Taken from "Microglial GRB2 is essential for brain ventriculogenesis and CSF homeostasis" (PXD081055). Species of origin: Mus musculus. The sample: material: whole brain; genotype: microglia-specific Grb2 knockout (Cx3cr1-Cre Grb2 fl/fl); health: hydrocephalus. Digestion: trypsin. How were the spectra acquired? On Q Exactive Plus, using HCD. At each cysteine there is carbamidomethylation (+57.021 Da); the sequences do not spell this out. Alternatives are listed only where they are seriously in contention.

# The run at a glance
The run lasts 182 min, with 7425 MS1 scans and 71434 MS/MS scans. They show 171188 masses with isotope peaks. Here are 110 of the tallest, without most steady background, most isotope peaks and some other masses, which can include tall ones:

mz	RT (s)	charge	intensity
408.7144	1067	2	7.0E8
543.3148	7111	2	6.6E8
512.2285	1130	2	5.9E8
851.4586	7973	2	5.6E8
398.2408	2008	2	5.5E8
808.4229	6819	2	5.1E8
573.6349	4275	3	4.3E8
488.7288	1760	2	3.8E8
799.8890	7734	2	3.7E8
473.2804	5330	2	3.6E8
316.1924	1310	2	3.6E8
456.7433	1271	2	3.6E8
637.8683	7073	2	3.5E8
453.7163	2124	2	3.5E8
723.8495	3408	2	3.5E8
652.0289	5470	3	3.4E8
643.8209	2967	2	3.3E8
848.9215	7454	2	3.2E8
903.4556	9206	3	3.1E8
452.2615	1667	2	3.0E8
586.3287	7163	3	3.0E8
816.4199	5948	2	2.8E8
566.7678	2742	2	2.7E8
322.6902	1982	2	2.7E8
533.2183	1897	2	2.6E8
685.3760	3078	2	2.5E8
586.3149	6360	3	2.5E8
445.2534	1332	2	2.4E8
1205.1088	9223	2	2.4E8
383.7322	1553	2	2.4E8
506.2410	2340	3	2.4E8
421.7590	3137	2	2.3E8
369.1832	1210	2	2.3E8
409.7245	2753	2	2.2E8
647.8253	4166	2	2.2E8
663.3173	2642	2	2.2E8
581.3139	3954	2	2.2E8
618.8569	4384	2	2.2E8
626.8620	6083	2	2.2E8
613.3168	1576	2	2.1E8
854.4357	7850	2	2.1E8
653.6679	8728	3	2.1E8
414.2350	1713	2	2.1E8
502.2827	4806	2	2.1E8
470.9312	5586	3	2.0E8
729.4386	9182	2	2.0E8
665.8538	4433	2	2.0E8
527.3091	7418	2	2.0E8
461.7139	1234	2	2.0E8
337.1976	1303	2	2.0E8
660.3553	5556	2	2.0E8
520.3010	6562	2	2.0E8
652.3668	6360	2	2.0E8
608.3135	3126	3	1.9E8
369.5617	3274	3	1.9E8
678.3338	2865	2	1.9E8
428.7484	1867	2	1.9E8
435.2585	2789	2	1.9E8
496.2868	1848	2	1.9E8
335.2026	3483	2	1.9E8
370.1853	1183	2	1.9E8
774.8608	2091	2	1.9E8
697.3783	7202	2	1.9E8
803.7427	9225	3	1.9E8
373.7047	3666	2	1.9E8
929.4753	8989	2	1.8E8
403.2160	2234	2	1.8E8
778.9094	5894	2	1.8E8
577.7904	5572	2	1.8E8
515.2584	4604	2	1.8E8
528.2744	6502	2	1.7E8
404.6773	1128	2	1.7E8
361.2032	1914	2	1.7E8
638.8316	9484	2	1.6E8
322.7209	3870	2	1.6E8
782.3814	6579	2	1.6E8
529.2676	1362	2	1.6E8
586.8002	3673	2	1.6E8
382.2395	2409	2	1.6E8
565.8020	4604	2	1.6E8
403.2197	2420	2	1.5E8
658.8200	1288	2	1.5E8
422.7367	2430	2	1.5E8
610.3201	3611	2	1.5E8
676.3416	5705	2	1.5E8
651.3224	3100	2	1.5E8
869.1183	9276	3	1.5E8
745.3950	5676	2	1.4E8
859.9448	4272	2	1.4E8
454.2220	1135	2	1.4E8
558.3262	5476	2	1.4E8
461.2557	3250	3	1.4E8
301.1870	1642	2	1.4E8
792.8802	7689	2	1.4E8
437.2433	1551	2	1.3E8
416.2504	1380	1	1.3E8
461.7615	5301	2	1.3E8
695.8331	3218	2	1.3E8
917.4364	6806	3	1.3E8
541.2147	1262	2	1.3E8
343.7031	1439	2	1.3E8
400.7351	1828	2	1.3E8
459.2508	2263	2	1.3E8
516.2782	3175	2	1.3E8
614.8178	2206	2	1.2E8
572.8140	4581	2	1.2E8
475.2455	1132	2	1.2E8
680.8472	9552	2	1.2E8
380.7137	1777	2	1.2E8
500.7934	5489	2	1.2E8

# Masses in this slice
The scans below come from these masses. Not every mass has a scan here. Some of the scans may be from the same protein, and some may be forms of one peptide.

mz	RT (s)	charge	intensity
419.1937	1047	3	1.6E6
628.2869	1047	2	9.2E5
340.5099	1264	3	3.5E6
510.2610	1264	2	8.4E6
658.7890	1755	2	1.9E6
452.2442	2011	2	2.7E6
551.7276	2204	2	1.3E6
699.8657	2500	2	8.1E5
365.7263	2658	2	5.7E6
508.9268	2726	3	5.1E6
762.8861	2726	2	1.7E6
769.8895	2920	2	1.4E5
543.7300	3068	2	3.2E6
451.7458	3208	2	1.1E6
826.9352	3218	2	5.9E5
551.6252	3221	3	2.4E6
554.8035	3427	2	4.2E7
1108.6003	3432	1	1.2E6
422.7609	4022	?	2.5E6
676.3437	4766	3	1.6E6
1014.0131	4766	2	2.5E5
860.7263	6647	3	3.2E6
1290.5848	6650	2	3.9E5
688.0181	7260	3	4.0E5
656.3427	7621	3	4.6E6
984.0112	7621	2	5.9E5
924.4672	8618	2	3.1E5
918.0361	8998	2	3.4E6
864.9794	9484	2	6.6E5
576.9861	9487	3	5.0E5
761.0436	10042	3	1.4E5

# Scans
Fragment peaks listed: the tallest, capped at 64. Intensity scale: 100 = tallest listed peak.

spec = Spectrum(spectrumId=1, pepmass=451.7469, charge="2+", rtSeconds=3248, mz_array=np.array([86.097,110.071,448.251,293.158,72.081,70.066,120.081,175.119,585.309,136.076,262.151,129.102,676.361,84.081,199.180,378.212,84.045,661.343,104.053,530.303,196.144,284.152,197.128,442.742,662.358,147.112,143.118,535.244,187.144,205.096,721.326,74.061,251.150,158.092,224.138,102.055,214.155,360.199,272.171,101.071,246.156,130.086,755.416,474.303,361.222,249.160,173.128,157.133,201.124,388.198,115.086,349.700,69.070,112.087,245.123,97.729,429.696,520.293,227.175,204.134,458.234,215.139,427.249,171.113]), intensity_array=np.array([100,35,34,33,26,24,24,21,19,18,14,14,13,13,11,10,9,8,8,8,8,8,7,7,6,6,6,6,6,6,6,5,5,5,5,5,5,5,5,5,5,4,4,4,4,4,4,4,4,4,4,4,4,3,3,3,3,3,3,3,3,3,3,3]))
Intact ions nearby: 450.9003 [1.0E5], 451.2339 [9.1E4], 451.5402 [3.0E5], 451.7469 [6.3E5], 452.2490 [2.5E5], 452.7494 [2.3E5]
Fragment ions:
y1 +R: 175.119
y4 +AGG: 360.199
y6 +GL: 530.303
y7 +M: 661.343
y1-17: 158.092
b2-18: 224.138
a1: 101.071
a2: 214.155
p-18^2: 442.742
Imm-Q-17: 84.045
Imm-L/I: 86.097
Imm-M: 104.053
Imm-R-17: 112.087
What it could be:
* QLMGLAGGR 98%
Source protein: Histone deacetylase 4 (Hdac4, Q6NZM9)

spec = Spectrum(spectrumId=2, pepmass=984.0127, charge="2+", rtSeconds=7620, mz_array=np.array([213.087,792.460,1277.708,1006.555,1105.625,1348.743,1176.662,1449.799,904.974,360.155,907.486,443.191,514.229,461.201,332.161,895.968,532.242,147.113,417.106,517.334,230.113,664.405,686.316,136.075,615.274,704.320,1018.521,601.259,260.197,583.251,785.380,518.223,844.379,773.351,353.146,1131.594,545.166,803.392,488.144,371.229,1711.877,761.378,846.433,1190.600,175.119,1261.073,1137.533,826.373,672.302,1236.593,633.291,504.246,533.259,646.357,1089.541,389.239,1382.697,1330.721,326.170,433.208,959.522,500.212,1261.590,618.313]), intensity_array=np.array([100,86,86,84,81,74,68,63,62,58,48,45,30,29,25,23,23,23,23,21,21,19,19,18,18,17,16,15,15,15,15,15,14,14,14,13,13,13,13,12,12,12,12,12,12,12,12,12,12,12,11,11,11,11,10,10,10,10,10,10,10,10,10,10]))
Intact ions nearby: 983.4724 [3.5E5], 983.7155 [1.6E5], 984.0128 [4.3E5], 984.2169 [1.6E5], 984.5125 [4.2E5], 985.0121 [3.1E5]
Fragment ions:
y1 +K: 147.113
y2 +I: 260.197
y3 +E: 389.239
y4 +K: 517.334
y5 +F: 664.405
y7 +GA: 792.460
y8 +D: 907.486
y9 +V: 1006.555
y10 +V: 1105.625
y11 +A: 1176.662
y12 +T: 1277.708
y13 +A: 1348.743
y14 +T: 1449.799
y16 +DF: 1711.877
y17^2 +P: 904.974
b5: 518.223
y3-18: 371.229
y17-18^2: 895.968
b4-18: 353.146
b5-18: 500.212
b6-18: 601.259
b7-18: 672.302
b8-18: 773.351
b9-18: 844.379
int. PD: 213.087
int. PDF: 360.155
int. PDFT: 461.201
int. PDFTA: 532.242
int. PDFTAT: 633.291
What it could be:
* SAPDFTATAVVDGAFKEIK 99%
Source protein: Peroxiredoxin-2 (Prdx2, Q61171)

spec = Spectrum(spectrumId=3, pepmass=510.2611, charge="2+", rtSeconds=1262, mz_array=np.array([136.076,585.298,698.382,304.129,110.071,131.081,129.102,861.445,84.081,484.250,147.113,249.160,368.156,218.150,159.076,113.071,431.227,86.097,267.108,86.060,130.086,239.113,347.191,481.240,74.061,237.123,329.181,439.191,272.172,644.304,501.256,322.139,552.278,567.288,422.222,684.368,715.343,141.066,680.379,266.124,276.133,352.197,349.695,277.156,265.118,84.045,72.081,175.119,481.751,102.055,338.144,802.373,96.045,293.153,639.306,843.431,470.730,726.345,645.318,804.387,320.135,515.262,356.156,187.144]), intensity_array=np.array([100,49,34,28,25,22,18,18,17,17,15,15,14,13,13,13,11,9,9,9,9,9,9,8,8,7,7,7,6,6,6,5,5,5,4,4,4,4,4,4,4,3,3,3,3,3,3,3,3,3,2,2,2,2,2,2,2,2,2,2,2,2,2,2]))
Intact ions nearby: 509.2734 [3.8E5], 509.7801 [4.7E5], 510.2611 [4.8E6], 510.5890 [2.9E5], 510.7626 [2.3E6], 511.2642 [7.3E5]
Fragment ions:
y1 +K: 147.113
y2 +A: 218.150
y3 +E: 347.191
y4 +H: 484.250
y5 +T: 585.298
y5^2: 293.153
y6 +L: 698.382
y6^2: 349.695
y7 +Y: 861.445
y7^2: 431.227
y8^2 +T: 481.751
b2 +GT: 159.076
b3 +Y: 322.139
b7: 802.373
y1-18: 129.102
y1-17: 130.086
y3-18: 329.181
y5-18: 567.288
y7-18: 843.431
y7-18^2: 422.222
b2-18: 141.066
b3-18: 304.129
a2: 131.081
p-18^2: 501.256
int. TY-28: 237.123
int. TH: 239.113
int. YL-28: 249.160
int. TY: 265.118
int. HE: 267.108
int. YL: 277.156
int. HEA-18: 320.135
int. HEA: 338.144
int. LTH: 352.197
int. THE: 368.156
int. THEA: 439.191
int. LTHE: 481.240
int. YLTH: 515.262
Imm-T: 74.061
Imm-E-18: 84.045
Imm-K-17: 84.081
Imm-L/I: 86.097
Imm-E: 102.055
Imm-H: 110.071
Imm-Y: 136.076
What it could be:
* GTYLTHEAK 99%
Source protein: Cell adhesion molecule 3 (Cadm3, Q99N28)

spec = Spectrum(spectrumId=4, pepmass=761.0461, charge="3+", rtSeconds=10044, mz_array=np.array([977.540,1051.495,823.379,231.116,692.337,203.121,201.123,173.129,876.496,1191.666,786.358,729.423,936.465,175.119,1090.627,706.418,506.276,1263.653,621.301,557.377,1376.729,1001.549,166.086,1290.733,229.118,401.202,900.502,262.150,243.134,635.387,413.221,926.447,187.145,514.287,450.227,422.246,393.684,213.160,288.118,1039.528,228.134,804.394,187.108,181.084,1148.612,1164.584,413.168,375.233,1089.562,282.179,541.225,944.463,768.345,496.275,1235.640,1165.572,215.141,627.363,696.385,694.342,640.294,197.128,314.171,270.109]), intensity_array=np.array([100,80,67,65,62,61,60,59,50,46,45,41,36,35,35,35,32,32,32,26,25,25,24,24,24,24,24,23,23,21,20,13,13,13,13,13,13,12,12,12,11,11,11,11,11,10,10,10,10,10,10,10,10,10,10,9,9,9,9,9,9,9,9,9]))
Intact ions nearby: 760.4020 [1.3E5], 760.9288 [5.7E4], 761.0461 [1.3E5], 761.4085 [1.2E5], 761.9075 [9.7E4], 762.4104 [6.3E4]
Fragment ions:
y1 +R: 175.119
y2 +S: 262.150
y3 +L: 375.233
y4 +M: 506.276
y5 +D: 621.301
y6 +A: 692.337
b7: 786.358
b5-18: 541.225
b6-18: 640.294
b7-18: 768.345
What it could be:
* QEDVSVQLEALDIM(ox)ADMLSR as its M+2 isotope 90%
Source protein: Cullin-associated NEDD8-dissociated protein 1 (Cand1, Q6ZQ38)

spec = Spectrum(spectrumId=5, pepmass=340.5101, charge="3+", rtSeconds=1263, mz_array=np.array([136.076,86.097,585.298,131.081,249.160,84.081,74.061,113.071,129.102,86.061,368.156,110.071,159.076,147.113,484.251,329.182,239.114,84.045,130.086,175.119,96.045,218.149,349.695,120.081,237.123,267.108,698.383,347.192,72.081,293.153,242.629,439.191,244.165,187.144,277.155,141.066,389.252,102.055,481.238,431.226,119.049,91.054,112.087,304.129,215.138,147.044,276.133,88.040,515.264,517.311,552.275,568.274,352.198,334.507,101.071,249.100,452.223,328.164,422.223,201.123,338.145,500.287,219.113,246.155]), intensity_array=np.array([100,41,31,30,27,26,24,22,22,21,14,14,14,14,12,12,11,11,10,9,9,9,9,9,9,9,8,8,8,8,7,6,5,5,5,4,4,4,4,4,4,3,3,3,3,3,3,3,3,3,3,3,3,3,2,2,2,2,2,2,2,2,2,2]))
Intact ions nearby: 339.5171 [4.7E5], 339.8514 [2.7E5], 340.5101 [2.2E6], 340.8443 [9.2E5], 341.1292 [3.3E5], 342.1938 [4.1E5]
The same neutral mass as scan 3, at another charge and at about the same time. Shared peaks include scan 3's y2, y3, y4, y5, y5^2, y6, y6^2 and y7^2.
Fragment ions:
y1 +K: 147.113
y1^2: 74.061
y2 +A: 218.149
y3 +E: 347.192
y4 +H: 484.251
y4^2: 242.629
y5 +T: 585.298
y5^2: 293.153
y6 +L: 698.383
y6^2: 349.695
y7^2 +Y: 431.226
b2 +GT: 159.076
y1-18: 129.102
y1-17: 130.086
y2-17: 201.123
y3-18: 329.182
y5-17: 568.274
y7-18^2: 422.223
b2-18: 141.066
b3-18: 304.129
b6-18^2: 328.164
a2: 131.081
p-18^3: 334.507
int. LT-28: 187.144
int. LT: 215.138
int. TH: 239.114
int. HE-18: 249.100
int. YL-28: 249.160
int. HE: 267.108
int. YL: 277.155
int. HEA: 338.145
int. LTH: 352.198
int. THE: 368.156
int. THEA: 439.191
int. LTHE: 481.238
int. YLTH: 515.264
Imm-E-18: 84.045
Imm-K-17: 84.081
Imm-L/I: 86.097
Imm-E: 102.055
Imm-H: 110.071
Imm-Y: 136.076
What it could be:
* GTYLTHEAK 99%
Source protein: Cell adhesion molecule 3 (Cadm3, Q99N28)

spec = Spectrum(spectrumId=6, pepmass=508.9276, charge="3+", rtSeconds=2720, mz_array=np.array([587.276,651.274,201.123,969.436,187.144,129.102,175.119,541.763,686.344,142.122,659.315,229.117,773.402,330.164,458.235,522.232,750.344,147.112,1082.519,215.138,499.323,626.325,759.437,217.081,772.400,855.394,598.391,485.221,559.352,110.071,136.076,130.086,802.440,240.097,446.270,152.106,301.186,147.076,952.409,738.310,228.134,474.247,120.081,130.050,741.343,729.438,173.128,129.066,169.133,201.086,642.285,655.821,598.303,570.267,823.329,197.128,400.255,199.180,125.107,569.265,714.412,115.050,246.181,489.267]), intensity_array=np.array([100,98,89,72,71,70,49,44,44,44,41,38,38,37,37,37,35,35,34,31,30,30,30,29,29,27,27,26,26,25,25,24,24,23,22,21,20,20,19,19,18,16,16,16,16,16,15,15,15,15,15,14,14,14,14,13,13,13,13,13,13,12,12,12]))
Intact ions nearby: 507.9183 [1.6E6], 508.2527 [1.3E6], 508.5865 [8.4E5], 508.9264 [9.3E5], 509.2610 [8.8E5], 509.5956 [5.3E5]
Fragment ions:
y1 +K: 147.112
y2 +V: 246.181
y4 +EN: 489.267
y5 +H: 626.325
y7 +ND: 855.394
y8 +N: 969.436
y8^2: 485.221
y9 +I: 1082.519
y9^2: 541.763
y10^2 +I: 598.303
y11^2 +D: 655.821
b2 +LT: 215.138
b3 +D: 330.164
y1-18: 129.102
y1-17: 130.086
y8-17: 952.409
b2-18: 197.128
a2: 187.144
Imm-H: 110.071
What it could be:
* LTDIINNDHENVK 99%
Source protein: Glycerol-3-phosphate dehydrogenase 1-like protein (Gpd1l, Q3ULJ0)
Likely interfering peptide: VKEGMNIVEAM(ox)ER, 3+, precursor 507.92. Ions: y1 175.119, y4 522.232, y5 651.274, b6 659.315, y6 750.344, b7 772.400

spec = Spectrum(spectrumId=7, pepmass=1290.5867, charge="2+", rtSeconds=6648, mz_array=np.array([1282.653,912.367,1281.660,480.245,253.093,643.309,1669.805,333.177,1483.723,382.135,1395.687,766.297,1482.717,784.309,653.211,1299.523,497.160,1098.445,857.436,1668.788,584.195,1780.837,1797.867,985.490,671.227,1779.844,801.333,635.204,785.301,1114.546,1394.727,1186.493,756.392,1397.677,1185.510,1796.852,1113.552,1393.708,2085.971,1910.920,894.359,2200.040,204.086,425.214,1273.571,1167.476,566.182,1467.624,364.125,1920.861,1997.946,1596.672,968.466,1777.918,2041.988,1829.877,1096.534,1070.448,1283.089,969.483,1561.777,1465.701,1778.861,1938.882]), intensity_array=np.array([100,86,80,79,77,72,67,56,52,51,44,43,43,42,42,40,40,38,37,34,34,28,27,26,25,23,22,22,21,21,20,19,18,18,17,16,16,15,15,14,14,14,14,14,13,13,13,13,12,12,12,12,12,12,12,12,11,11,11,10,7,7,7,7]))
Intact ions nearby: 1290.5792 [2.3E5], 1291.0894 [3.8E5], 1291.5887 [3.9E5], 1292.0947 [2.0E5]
Fragment ions:
y3 +GEK: 333.177
y4 +F: 480.245
y5 +Y: 643.309
y6 +L: 756.392
y7 +T: 857.436
y8 +Q: 985.490
y9 +Q: 1113.552
y11 +PA: 1281.660
y12 +N: 1395.687
y13 +S: 1482.717
y14 +W: 1668.788
y15 +Q: 1796.852
b2 +DH: 253.093
b3 +E: 382.135
b4 +D: 497.160
b5 +S: 584.195
b6 +S: 671.227
b7 +L: 784.309
b8 +Q: 912.367
b9 +W: 1098.445
b11 +SN: 1299.523
b13 +PA: 1467.624
y8-17: 968.466
y9-17: 1096.534
y13-17: 1465.701
y15-18: 1778.861
y15-17: 1779.844
b3-18: 364.125
b5-18: 566.182
b6-18: 653.211
b7-18: 766.297
b8-18: 894.359
b10-18: 1167.476
a9: 1070.448
int. PAQQ: 425.214
y9 13C: 1114.546
y11 13C: 1282.653
y13 13C: 1483.723
y14 13C: 1669.805
y15-17 13C: 1780.837
y15 13C: 1797.867
What it could be:
* DHEDSSLQWSNPAQQTLYFGEK 99%
Source protein: Cell adhesion molecule 3 (Cadm3, Q99N28)

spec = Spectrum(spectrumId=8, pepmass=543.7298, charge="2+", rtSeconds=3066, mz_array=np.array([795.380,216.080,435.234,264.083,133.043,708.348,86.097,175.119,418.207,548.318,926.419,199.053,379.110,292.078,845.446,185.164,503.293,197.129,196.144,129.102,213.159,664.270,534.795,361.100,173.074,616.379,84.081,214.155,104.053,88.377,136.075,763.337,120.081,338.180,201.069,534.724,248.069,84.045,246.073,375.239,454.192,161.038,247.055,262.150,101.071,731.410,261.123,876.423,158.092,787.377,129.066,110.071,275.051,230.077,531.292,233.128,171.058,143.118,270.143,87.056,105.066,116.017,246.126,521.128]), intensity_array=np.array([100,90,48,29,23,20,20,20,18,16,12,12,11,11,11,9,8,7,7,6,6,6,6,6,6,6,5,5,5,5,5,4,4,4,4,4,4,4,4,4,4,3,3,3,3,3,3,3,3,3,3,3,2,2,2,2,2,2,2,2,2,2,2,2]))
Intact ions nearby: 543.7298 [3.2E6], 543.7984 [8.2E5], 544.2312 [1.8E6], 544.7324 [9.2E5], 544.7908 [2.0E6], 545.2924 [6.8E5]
Fragment ions:
y1 +R: 175.119
y2 +Y: 338.180
y3 +P: 435.234
y4 +L: 548.318
y5 +C: 708.348
y6 +S: 795.380
y7 +M: 926.419
b2 +CM: 292.078
b3 +S: 379.110
y1-17: 158.092
y3-17: 418.207
y4-17: 531.292
b3-18: 361.100
b4-18: 521.128
a1: 133.043
a2: 264.083
p-18^2: 534.724
int. PY-28: 233.128
int. SC: 248.069
int. PY: 261.123
Imm-L/I: 86.097
Imm-M: 104.053
Imm-Y: 136.075
What it could be:
* CMSCLPYR 99%
Source protein: Receptor-type tyrosine-protein phosphatase zeta (Ptprz1, B9EKR1)

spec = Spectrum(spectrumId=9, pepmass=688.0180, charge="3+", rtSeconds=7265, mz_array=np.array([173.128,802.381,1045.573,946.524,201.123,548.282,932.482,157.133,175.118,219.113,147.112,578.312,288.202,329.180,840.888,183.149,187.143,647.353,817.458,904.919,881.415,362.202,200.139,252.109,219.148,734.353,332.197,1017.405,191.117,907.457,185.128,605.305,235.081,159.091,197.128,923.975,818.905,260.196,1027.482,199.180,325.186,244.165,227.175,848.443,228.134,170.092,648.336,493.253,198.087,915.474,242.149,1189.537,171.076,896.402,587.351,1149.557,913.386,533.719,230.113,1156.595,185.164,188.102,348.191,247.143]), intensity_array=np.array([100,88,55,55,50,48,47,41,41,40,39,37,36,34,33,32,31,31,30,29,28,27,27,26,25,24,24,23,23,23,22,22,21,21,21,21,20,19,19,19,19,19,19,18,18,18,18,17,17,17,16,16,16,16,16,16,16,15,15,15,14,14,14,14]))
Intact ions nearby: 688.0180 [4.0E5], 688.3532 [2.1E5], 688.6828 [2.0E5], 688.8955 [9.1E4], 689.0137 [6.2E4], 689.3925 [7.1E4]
Fragment ions:
y1 +K: 147.112
y2 +L: 260.196
y5 +NVN: 587.351
y14^2: 818.905
y16^2 +PI: 923.975
y16-17^2: 915.474
b2-18: 198.087
b9-17: 1017.405
a2: 188.102
What it could be:
* QSPINIDEDLTQVNVNLK + a sodium ion in place of a proton (+21.982 Da) (site open) 40%
Source protein: Receptor-type tyrosine-protein phosphatase zeta (Ptprz1, B9EKR1), if the peptide is right

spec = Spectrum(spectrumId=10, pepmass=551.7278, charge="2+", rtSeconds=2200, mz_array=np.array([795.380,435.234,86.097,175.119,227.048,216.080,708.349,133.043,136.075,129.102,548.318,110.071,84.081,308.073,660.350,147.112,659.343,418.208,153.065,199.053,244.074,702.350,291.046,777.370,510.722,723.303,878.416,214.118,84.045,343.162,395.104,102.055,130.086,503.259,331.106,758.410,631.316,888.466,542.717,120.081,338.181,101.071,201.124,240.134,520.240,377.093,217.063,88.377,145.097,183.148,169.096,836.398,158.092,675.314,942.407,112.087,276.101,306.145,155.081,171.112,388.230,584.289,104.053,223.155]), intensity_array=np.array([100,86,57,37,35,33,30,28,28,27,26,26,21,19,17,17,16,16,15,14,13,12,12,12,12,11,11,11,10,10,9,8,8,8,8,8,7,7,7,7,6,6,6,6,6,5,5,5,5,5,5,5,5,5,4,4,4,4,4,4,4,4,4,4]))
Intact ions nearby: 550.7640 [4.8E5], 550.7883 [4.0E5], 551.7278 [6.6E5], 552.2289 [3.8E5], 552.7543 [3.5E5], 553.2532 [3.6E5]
Compared with scan 8, the neutral mass is about 16.00 Da heavier. Recurring here: scan 8's y1, y2, y3, y4, y5 and y6. Moved by the same mass: scan 8's b2 to 308.073, b3 to 395.104, y7 to 942.407.
Fragment ions:
y1 +R: 175.119
y2 +Y: 338.181
y3 +P: 435.234
y4 +L: 548.318
y5 +C: 708.349
y6 +S: 795.380
y7 +M(ox): 942.407
b2 +CM(ox): 308.073
b3 +S: 395.104
y1-17: 158.092
y3-17: 418.208
y6-18: 777.370
y7-64: 878.416
b2-64: 244.074
b3-64: 331.106
b3-18: 377.093
a1: 133.043
p-18^2: 542.717
Imm-L/I: 86.097
Imm-M: 104.053
Imm-R-17: 112.087
Imm-Y: 136.075
What it could be:
* CM(ox)SCLPYR 99%
Source protein: Receptor-type tyrosine-protein phosphatase zeta (Ptprz1, B9EKR1)

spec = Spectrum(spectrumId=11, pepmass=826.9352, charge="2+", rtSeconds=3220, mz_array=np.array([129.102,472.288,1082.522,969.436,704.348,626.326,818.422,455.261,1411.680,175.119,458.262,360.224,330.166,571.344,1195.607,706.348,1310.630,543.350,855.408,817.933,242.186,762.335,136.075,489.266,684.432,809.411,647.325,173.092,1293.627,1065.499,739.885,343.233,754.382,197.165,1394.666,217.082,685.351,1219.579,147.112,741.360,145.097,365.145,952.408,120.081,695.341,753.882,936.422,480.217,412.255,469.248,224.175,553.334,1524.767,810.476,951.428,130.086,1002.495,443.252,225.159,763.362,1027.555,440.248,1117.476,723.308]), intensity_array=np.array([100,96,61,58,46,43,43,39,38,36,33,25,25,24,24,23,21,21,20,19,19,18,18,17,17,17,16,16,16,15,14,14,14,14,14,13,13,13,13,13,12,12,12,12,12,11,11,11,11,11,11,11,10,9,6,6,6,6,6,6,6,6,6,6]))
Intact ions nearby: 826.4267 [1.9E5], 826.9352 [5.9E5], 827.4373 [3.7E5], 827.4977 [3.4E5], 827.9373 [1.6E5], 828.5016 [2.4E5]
Against scan 6, the neutral mass is about 128.09 Da heavier. Shared peaks include that scan's y1, y4, y5, y8 and y9. Shifted by that mass: scan 6's b2 to 343.233 (b3 here), b3 to 458.262 (b4 here).
Fragment ions:
y1 +K: 147.112
y3 +NV: 360.224
y4 +E: 489.266
y5 +H: 626.326
y6 +D: 741.360
y8 +NN: 969.436
y9 +I: 1082.522
y10 +I: 1195.607
y11 +D: 1310.630
y12 +T: 1411.680
y12^2: 706.348
y13 +L: 1524.767
b2 +KL: 242.186
b3 +T: 343.233
b4 +D: 458.262
b5 +I: 571.344
b6 +I: 684.432
b11^2: 647.325
b12^2 +N: 704.348
b13^2 +V: 753.882
y1-18: 129.102
y1-17: 130.086
y8-18: 951.428
y8-17: 952.408
y9-17: 1065.499
y12-17: 1394.666
b2-18: 224.175
b2-17: 225.159
b4-18: 440.248
b5-18: 553.334
b12-18^2: 695.341
a5: 543.350
p-18^2: 817.933
p-17^2: 818.422
int. TD: 217.082
int. LTD: 330.166
int. LTDI: 443.252
int. IINN: 455.261
int. HENV: 480.217
b13^2 13C: 754.382
What it could be:
* KLTDIINNDHENVK 99%
Source protein: Glycerol-3-phosphate dehydrogenase 1-like protein (Gpd1l, Q3ULJ0)

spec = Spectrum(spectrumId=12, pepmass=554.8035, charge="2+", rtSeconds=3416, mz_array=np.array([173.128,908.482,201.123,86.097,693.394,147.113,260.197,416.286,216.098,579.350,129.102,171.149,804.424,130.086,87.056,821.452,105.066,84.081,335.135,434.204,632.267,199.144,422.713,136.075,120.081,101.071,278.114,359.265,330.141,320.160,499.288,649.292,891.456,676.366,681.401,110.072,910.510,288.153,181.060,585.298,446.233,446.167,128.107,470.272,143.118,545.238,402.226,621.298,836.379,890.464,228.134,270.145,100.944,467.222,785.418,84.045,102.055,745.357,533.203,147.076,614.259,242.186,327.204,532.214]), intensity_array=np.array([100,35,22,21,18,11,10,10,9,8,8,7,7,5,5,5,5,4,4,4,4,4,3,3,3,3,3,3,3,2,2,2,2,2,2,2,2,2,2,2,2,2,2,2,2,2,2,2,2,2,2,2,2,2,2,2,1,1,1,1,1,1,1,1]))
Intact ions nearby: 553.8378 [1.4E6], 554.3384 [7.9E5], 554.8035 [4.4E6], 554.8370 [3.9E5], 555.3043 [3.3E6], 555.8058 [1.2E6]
Fragment ions:
y1 +K: 147.113
y2 +L: 260.197
y3 +V: 359.265
y4 +G: 416.286
y5 +Y: 579.350
y6 +N: 693.394
y7 +Q: 821.452
y8 +S: 908.482
b2 +SL: 201.123
b3 +S: 288.153
y1-18: 129.102
y1-17: 130.086
y2-18: 242.186
y6-17: 676.366
y7-17: 804.424
y8-18: 890.464
y8-17: 891.456
y8-17^2: 446.233
b3-18: 270.145
a2: 173.128
int. SQ: 216.098
int. NY: 278.114
int. YGV: 320.160
int. SQN: 330.141
int. NYG: 335.135
int. NYGV: 434.204
Imm-Q-17: 84.045
Imm-K-17: 84.081
Imm-L/I: 86.097
Imm-N: 87.056
Imm-Q: 101.071
Imm-Y: 136.075
What it could be:
* SLSQNYGVLK 99%
Source protein: Peroxiredoxin-2 (Prdx2, Q61171)

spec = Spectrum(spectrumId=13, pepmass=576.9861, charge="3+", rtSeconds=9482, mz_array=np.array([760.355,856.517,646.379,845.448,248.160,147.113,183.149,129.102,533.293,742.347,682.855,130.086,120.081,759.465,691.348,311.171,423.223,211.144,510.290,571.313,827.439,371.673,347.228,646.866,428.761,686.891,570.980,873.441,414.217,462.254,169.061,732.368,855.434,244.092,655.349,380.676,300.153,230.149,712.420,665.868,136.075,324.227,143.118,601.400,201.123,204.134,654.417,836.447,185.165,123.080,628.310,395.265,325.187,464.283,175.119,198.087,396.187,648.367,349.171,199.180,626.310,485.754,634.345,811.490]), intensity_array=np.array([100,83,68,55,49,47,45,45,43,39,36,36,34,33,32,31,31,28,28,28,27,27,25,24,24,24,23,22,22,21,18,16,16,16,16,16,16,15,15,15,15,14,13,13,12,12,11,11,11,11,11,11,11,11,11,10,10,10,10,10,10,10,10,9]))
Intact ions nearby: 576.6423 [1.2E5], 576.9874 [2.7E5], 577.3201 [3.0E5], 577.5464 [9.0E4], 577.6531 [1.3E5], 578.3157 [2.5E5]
Fragment ions: none made
What it could be: no confident match

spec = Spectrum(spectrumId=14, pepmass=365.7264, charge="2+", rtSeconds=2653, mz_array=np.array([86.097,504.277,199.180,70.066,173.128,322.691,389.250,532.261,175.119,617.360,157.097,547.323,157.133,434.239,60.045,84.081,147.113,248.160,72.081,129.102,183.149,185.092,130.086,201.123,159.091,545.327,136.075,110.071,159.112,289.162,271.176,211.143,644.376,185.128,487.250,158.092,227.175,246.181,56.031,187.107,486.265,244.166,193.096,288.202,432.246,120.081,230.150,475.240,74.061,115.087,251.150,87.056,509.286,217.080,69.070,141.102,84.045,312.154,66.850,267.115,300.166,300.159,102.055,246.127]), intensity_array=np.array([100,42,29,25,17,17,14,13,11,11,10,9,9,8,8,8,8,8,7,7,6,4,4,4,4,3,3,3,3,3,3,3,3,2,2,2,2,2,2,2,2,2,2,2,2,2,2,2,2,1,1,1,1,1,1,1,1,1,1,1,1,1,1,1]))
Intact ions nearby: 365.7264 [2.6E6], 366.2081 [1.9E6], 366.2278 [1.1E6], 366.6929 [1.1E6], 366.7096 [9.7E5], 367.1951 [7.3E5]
Fragment ions:
y1 +K: 147.113
y2 +V: 246.181
y5 +GSN: 504.277
y6 +I: 617.360
b2 +II: 227.175
y1-18: 129.102
y1-17: 130.086
y5-18: 486.265
y5-17: 487.250
a2: 199.180
Imm-S: 60.045
Imm-V: 72.081
Imm-K-17: 84.081
Imm-L/I: 86.097
Imm-N: 87.056
What it could be:
* IIGSNVK 80%
Source protein: Glycerol-3-phosphate dehydrogenase 1-like protein (Gpd1l, Q3ULJ0) (or a close relative), if the peptide is right

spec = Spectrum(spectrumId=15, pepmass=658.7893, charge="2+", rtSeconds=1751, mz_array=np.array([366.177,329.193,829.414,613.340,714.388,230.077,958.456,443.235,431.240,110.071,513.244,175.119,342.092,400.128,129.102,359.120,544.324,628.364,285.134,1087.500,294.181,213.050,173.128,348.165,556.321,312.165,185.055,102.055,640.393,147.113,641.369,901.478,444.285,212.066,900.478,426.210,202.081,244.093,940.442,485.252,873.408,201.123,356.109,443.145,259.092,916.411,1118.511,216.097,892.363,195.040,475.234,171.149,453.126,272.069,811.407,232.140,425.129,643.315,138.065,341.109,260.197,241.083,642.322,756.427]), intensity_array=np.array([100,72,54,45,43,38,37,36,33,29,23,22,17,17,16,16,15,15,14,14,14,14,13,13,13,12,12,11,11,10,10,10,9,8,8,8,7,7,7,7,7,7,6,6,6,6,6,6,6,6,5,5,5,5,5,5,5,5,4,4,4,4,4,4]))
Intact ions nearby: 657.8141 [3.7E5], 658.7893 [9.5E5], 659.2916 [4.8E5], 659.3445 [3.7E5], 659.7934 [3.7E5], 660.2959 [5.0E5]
Fragment ions:
y1 +R: 175.119
y2 +G: 232.140
y3 +P: 329.193
y4 +N: 443.235
y5 +L: 556.321
y6 +G: 613.340
y7 +T: 714.388
y8 +D: 829.414
y9 +E: 958.456
y10 +E: 1087.500
b2 +DN: 230.077
b3 +E: 359.120
y3-17: 312.165
y4-17: 426.210
y8-18: 811.407
y9-18: 940.442
b2-18: 212.066
b2-17: 213.050
b3-18: 341.109
b3-17: 342.092
a2: 202.081
int. NE-28: 216.097
int. EE-18: 241.083
int. NE: 244.093
int. EE: 259.092
Imm-E: 102.055
What it could be:
* DNEEDTGLNPGR 99%
Source protein: Receptor-type tyrosine-protein phosphatase zeta (Ptprz1, B9EKR1)

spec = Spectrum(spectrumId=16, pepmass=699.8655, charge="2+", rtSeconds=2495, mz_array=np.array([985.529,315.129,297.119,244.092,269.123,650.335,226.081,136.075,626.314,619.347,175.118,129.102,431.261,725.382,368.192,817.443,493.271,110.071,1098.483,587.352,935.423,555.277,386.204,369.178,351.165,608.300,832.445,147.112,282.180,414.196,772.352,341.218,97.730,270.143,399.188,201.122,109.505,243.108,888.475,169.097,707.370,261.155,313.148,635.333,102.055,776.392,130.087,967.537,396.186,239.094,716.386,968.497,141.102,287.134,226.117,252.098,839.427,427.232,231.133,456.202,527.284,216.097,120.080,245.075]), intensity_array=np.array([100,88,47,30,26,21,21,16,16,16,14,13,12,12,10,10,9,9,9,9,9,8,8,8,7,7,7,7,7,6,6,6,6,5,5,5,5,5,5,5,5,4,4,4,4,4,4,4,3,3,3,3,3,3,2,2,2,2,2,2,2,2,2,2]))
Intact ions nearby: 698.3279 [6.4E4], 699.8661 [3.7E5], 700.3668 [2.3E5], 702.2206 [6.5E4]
Fragment ions:
y1 +K: 147.112
y2 +N: 261.155
y4 +AV: 431.261
y6 +GV: 587.352
y7 +E: 716.386
y8 +T: 817.443
y9 +A: 888.475
y10 +P: 985.529
y10^2: 493.271
b2 +EN: 244.092
b3 +A: 315.129
b4 +V: 414.196
y1-18: 129.102
y1-17: 130.087
y10-17: 968.497
b2-18: 226.081
b3-18: 297.119
b4-18: 396.186
a1: 102.055
a2: 216.097
a3: 287.134
a4: 386.204
int. PA-28: 141.102
int. PA: 169.097
int. PAT: 270.143
int. PATE: 399.188
int. PATEGV: 555.277
What it could be:
* ENAVPATEGVAVNK 99%
Source protein: TSC22 domain family protein 1 (Tsc22d1, E9QLZ1)

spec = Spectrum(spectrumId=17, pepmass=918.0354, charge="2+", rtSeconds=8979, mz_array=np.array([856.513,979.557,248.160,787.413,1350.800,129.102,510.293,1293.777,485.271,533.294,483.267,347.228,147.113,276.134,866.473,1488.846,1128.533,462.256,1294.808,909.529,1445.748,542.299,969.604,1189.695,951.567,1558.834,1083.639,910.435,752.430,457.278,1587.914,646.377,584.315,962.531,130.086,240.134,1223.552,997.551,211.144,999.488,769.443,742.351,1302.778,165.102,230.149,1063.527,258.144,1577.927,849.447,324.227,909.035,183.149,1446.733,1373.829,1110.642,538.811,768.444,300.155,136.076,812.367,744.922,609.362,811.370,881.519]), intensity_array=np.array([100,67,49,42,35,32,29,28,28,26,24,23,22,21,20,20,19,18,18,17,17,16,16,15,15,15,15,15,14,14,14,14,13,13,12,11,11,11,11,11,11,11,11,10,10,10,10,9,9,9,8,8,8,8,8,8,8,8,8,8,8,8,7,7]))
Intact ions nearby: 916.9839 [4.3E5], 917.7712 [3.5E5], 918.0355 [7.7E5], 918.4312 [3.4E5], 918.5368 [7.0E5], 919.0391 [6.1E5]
Fragment ions:
y1 +K: 147.113
y2 +T: 248.160
y3 +V: 347.228
y4 +D: 462.256
y5 +A: 533.294
y6 +L: 646.377
y8 +PL: 856.513
y9 +I: 969.604
y10 +N: 1083.639
y12 +PL: 1293.777
y13 +G: 1350.800
y16 +GGL: 1577.927
b2 +KE: 258.144
b5 +GGL: 485.271
b6 +G: 542.299
b8 +PL: 752.430
b9 +N: 866.473
b10 +I: 979.557
b11^2 +P: 538.811
b12 +L: 1189.695
b13 +L: 1302.778
b15 +AD: 1488.846
b15^2: 744.922
b16 +V: 1587.914
y1-18: 129.102
y1-17: 130.086
b2-18: 240.134
b9-17: 849.447
b10-17: 962.531
a2: 230.149
a5: 457.278
a10: 951.567
p-18^2: 909.035
p-17^2: 909.529
int. PL-28: 183.149
int. PL: 211.144
int. LAD: 300.155
int. IPL: 324.227
int. PLLAD: 510.293
int. PLLADV: 609.362
What it could be:
* KEGGLGPLNIPLLADVTK 99%
Source protein: Peroxiredoxin-2 (Prdx2, Q61171)
Likely interfering peptide: AYHEQLSVAEITNACFEPANQMVK, 3+, precursor 917.43. Ions: b6 742.351, y7 787.413, b9 999.488, y9 1063.527, b10 1128.533, y10 1223.552

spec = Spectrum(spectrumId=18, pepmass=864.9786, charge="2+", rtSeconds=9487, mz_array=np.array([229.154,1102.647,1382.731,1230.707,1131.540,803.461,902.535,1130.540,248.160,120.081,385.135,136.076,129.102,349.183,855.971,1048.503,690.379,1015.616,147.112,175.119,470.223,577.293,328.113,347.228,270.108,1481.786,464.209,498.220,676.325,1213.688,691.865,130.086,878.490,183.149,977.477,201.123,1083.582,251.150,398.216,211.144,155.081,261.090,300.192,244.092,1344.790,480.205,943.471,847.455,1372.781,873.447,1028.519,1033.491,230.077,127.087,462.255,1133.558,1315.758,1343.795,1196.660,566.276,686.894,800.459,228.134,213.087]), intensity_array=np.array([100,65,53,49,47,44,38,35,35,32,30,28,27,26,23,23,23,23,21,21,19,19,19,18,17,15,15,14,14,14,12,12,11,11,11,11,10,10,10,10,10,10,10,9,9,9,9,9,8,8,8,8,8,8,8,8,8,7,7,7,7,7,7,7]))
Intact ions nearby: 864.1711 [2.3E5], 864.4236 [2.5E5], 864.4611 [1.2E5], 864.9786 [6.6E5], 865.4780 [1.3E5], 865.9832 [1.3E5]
Fragment ions: none made
What it could be: not identified

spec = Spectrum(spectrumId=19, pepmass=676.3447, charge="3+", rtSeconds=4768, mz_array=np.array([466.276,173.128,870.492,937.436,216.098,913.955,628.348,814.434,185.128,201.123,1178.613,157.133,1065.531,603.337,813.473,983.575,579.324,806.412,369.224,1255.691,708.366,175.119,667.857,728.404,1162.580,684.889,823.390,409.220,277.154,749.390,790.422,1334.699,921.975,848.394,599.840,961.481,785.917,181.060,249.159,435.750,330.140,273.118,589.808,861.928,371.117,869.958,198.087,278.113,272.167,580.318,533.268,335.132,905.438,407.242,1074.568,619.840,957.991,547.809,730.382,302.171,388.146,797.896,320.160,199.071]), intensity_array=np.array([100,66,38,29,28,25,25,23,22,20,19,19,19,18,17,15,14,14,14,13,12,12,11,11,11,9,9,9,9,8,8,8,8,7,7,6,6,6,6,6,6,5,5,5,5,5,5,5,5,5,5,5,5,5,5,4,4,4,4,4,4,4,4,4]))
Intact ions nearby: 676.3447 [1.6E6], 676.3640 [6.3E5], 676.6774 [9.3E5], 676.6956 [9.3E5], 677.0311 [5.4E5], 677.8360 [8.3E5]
Compared with scan 12, this peptide measures about 918.42 Da heavier. Recurring here: that scan's b2. Shifted by that mass: that scan's y1 to 1065.531 (y9 here), y2 to 1178.613 (y10 here), y4 to 1334.699 (y12 here).
Fragment ions:
y1 +R: 175.119
y3 +AY: 409.220
y5 +GI: 579.324
y6 +E: 708.366
y7 +D: 823.390
y8 +N: 937.436
y9 +K: 1065.531
y9^2: 533.268
y10 +L: 1178.613
y10^2: 589.808
y12 +GV: 1334.699
y12^2: 667.857
y13^2 +Y: 749.390
y14^2 +N: 806.412
y16^2 +SQ: 913.955
b2 +SL: 201.123
y14-17^2: 797.896
y15-17^2: 861.928
y16-17^2: 905.438
y17-18^2: 961.481
a2: 173.128
int. YGV: 320.160
int. SQN: 330.140
int. NYG: 335.132
What it could be:
* SLSQNYGVLKNDEGIAYR 99%
Source protein: Peroxiredoxin-2 (Prdx2, Q61171)
Likely interfering peptide: LASQGDSIGSQLGPIHPPPR, 3+, precursor 676.36. Ions: b2 185.128, y3 369.224, y4 466.276, y5 603.337, y7 813.473, y8 870.492, y9 983.575, y12 1255.691

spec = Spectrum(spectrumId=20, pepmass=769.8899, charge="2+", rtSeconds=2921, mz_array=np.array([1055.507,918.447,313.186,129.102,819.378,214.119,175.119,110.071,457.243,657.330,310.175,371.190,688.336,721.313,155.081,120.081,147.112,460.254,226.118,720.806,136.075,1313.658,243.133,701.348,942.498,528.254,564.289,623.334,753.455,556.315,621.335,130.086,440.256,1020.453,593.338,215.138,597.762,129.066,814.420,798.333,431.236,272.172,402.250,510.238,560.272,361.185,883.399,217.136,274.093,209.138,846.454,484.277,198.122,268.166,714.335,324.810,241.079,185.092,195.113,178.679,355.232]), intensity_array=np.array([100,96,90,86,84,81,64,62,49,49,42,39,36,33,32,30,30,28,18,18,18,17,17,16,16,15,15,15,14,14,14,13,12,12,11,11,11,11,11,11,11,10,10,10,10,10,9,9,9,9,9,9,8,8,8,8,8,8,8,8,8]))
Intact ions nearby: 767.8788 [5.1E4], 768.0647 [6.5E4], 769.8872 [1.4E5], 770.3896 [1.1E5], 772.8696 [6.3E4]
Fragment ions:
y1 +R: 175.119
y3 +QQ: 431.236
y4 +E: 560.272
y5 +Q: 688.336
y6 +M: 819.378
y7 +V: 918.447
y8 +H: 1055.507
y8^2: 528.254
b2 +LE: 243.133
b3 +Q: 371.190
b4 +L: 484.277
b5 +H: 621.335
a2: 215.138
a5: 593.338
Imm-H: 110.071
What it could be:
* LEQLHVMQEQQR 99%
Source protein: SCY1-like protein 2 (Scyl2, Q8CFE4)

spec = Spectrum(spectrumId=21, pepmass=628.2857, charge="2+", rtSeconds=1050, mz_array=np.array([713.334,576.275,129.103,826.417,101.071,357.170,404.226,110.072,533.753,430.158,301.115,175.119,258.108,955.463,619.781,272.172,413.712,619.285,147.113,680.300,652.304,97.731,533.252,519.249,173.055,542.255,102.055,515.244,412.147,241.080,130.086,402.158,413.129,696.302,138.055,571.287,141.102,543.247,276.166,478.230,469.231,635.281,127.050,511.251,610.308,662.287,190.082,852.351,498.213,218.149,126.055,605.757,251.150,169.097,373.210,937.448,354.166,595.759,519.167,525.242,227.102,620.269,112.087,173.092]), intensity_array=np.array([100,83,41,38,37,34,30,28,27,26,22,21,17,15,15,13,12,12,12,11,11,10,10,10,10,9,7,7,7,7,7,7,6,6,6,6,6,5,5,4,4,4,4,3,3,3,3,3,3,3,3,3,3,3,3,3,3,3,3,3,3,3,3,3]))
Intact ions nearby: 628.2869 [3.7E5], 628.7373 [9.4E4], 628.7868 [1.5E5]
Fragment ions:
y1 +R: 175.119
y2 +T: 276.166
y3 +Q: 404.226
y4 +D: 519.249
y5 +G: 576.275
y6 +H: 713.334
y6^2: 357.170
y7 +L: 826.417
y7^2: 413.712
y8 +E: 955.463
y8^2: 478.230
b2 +GD: 173.055
b3 +Q: 301.115
b4 +E: 430.158
b5 +L: 543.247
b6 +H: 680.300
b8 +GD: 852.351
y6-17: 696.302
y8-18: 937.448
y8-18^2: 469.231
y9-17^2: 533.753
b4-18: 412.147
b4-17: 413.129
b6-18: 662.287
a5: 515.244
a6: 652.304
p-18^2: 619.285
int. LH: 251.150
int. QE: 258.108
Imm-Q: 101.071
Imm-E: 102.055
Imm-H: 110.072
Imm-R-17: 112.087
p-18^2 13C: 619.781
What it could be:
* GDQELHGDQTR 99%
Source protein: Cell adhesion molecule 3 (Cadm3, Q99N28)

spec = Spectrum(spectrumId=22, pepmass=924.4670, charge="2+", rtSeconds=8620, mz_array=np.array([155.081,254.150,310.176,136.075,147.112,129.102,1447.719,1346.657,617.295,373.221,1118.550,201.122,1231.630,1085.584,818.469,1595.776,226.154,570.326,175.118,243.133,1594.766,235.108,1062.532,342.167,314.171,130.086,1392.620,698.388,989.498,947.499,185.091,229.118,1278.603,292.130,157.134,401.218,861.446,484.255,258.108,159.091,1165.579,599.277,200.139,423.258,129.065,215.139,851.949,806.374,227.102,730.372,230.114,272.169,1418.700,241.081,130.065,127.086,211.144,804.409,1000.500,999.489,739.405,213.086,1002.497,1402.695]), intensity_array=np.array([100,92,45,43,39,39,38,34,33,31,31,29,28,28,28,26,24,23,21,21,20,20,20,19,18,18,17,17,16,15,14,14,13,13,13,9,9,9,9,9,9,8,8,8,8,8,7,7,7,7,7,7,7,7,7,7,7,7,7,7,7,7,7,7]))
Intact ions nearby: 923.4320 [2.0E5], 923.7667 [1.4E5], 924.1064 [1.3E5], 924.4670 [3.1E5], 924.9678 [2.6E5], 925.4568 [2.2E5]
Fragment ions:
y1 +K: 147.112
y2 +Y: 310.176
y3 +L: 423.258
y4 +F: 570.326
y5 +Q: 698.388
y6 +Y: 861.446
y7 +Q: 989.498
y8 +E: 1118.550
y9 +I: 1231.630
y10 +D: 1346.657
y11 +T: 1447.719
y12 +F: 1594.766
b2 +PG: 155.081
b3 +V: 254.150
b4 +F: 401.218
b6 +TD: 617.295
b7 +I: 730.372
b11: 1278.603
y1-18: 129.102
y1-17: 130.086
b5-18: 484.255
b6-18: 599.277
a2: 127.086
a3: 226.154
a4: 373.221
int. DI-28: 201.122
int. IE-28: 215.139
int. DI: 229.118
int. EQ-28: 230.114
int. IE: 243.133
int. EQ: 258.108
int. QY: 292.130
Imm-Y: 136.075
y12 13C: 1595.776
What it could be:
* PGVFTDIEQYQFLYK 99%
Source protein: Receptor-type tyrosine-protein phosphatase zeta (Ptprz1, B9EKR1)

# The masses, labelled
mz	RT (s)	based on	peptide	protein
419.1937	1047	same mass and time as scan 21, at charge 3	GDQELHGDQTR	Cadm3
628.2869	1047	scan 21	GDQELHGDQTR	Cadm3
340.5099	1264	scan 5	GTYLTHEAK	Cadm3
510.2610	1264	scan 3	GTYLTHEAK	Cadm3
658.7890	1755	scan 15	DNEEDTGLNPGR	Ptprz1
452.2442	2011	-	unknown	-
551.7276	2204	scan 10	CM(ox)SCLPYR	Ptprz1
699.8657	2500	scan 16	ENAVPATEGVAVNK	Tsc22d1
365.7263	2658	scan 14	IIGSNVK (uncertain)	Gpd1l (or a close relative), if the peptide is right
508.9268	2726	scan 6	LTDIINNDHENVK	Gpd1l
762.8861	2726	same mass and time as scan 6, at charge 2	LTDIINNDHENVK	Gpd1l
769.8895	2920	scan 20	LEQLHVMQEQQR	Scyl2
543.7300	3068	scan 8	CMSCLPYR	Ptprz1
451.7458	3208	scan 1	QLMGLAGGR	Hdac4
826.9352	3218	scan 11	KLTDIINNDHENVK	Gpd1l
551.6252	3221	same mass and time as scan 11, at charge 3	KLTDIINNDHENVK	Gpd1l
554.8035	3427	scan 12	SLSQNYGVLK	Prdx2
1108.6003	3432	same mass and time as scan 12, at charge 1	SLSQNYGVLK	Prdx2
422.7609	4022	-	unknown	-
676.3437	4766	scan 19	SLSQNYGVLKNDEGIAYR	Prdx2
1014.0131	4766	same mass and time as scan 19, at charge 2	SLSQNYGVLKNDEGIAYR	Prdx2
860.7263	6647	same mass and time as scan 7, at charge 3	DHEDSSLQWSNPAQQTLYFGEK	Cadm3
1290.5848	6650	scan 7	DHEDSSLQWSNPAQQTLYFGEK	Cadm3
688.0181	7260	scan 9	QSPINIDEDLTQVNVNLK, carrying a sodium ion in place of a proton (+21.982 Da) at an undetermined site (only a guess)	Ptprz1, if the peptide is right
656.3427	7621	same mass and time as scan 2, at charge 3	SAPDFTATAVVDGAFKEIK	Prdx2
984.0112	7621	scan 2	SAPDFTATAVVDGAFKEIK	Prdx2
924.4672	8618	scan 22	PGVFTDIEQYQFLYK	Ptprz1
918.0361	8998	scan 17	KEGGLGPLNIPLLADVTK	Prdx2
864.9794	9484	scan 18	unknown	-
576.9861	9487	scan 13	unknown	-
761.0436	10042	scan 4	QEDVSVQLEALDIM(ox)ADMLSR as its M+2 isotope	Cand1

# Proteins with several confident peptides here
- Scans 2, 12, 17 and 19: 4 peptides of Peroxiredoxin-2 (Prdx2, Q61171). These scans cover residues 11-29 and 92-127 of its 198 residues.
- Scans 3, 5, 7 and 21: 3 peptides of Cell adhesion molecule 3 (Cadm3, Q99N28). These scans cover residues 52-73, 166-176 and 358-366 of its 396 residues.
- Scans 6 and 11: 2 peptides of Glycerol-3-phosphate dehydrogenase 1-like protein (Gpd1l, Q3ULJ0). These scans cover residues 51-64 of its 351 residues. Scan 14 may belong here too.
- Scans 8, 10, 15 and 22: 3 peptides of Receptor-type tyrosine-protein phosphatase zeta (Ptprz1, B9EKR1). These scans cover residues 436-447, 1448-1455 and 2260-2274 of its 2312 residues. Scan 9 may belong here too.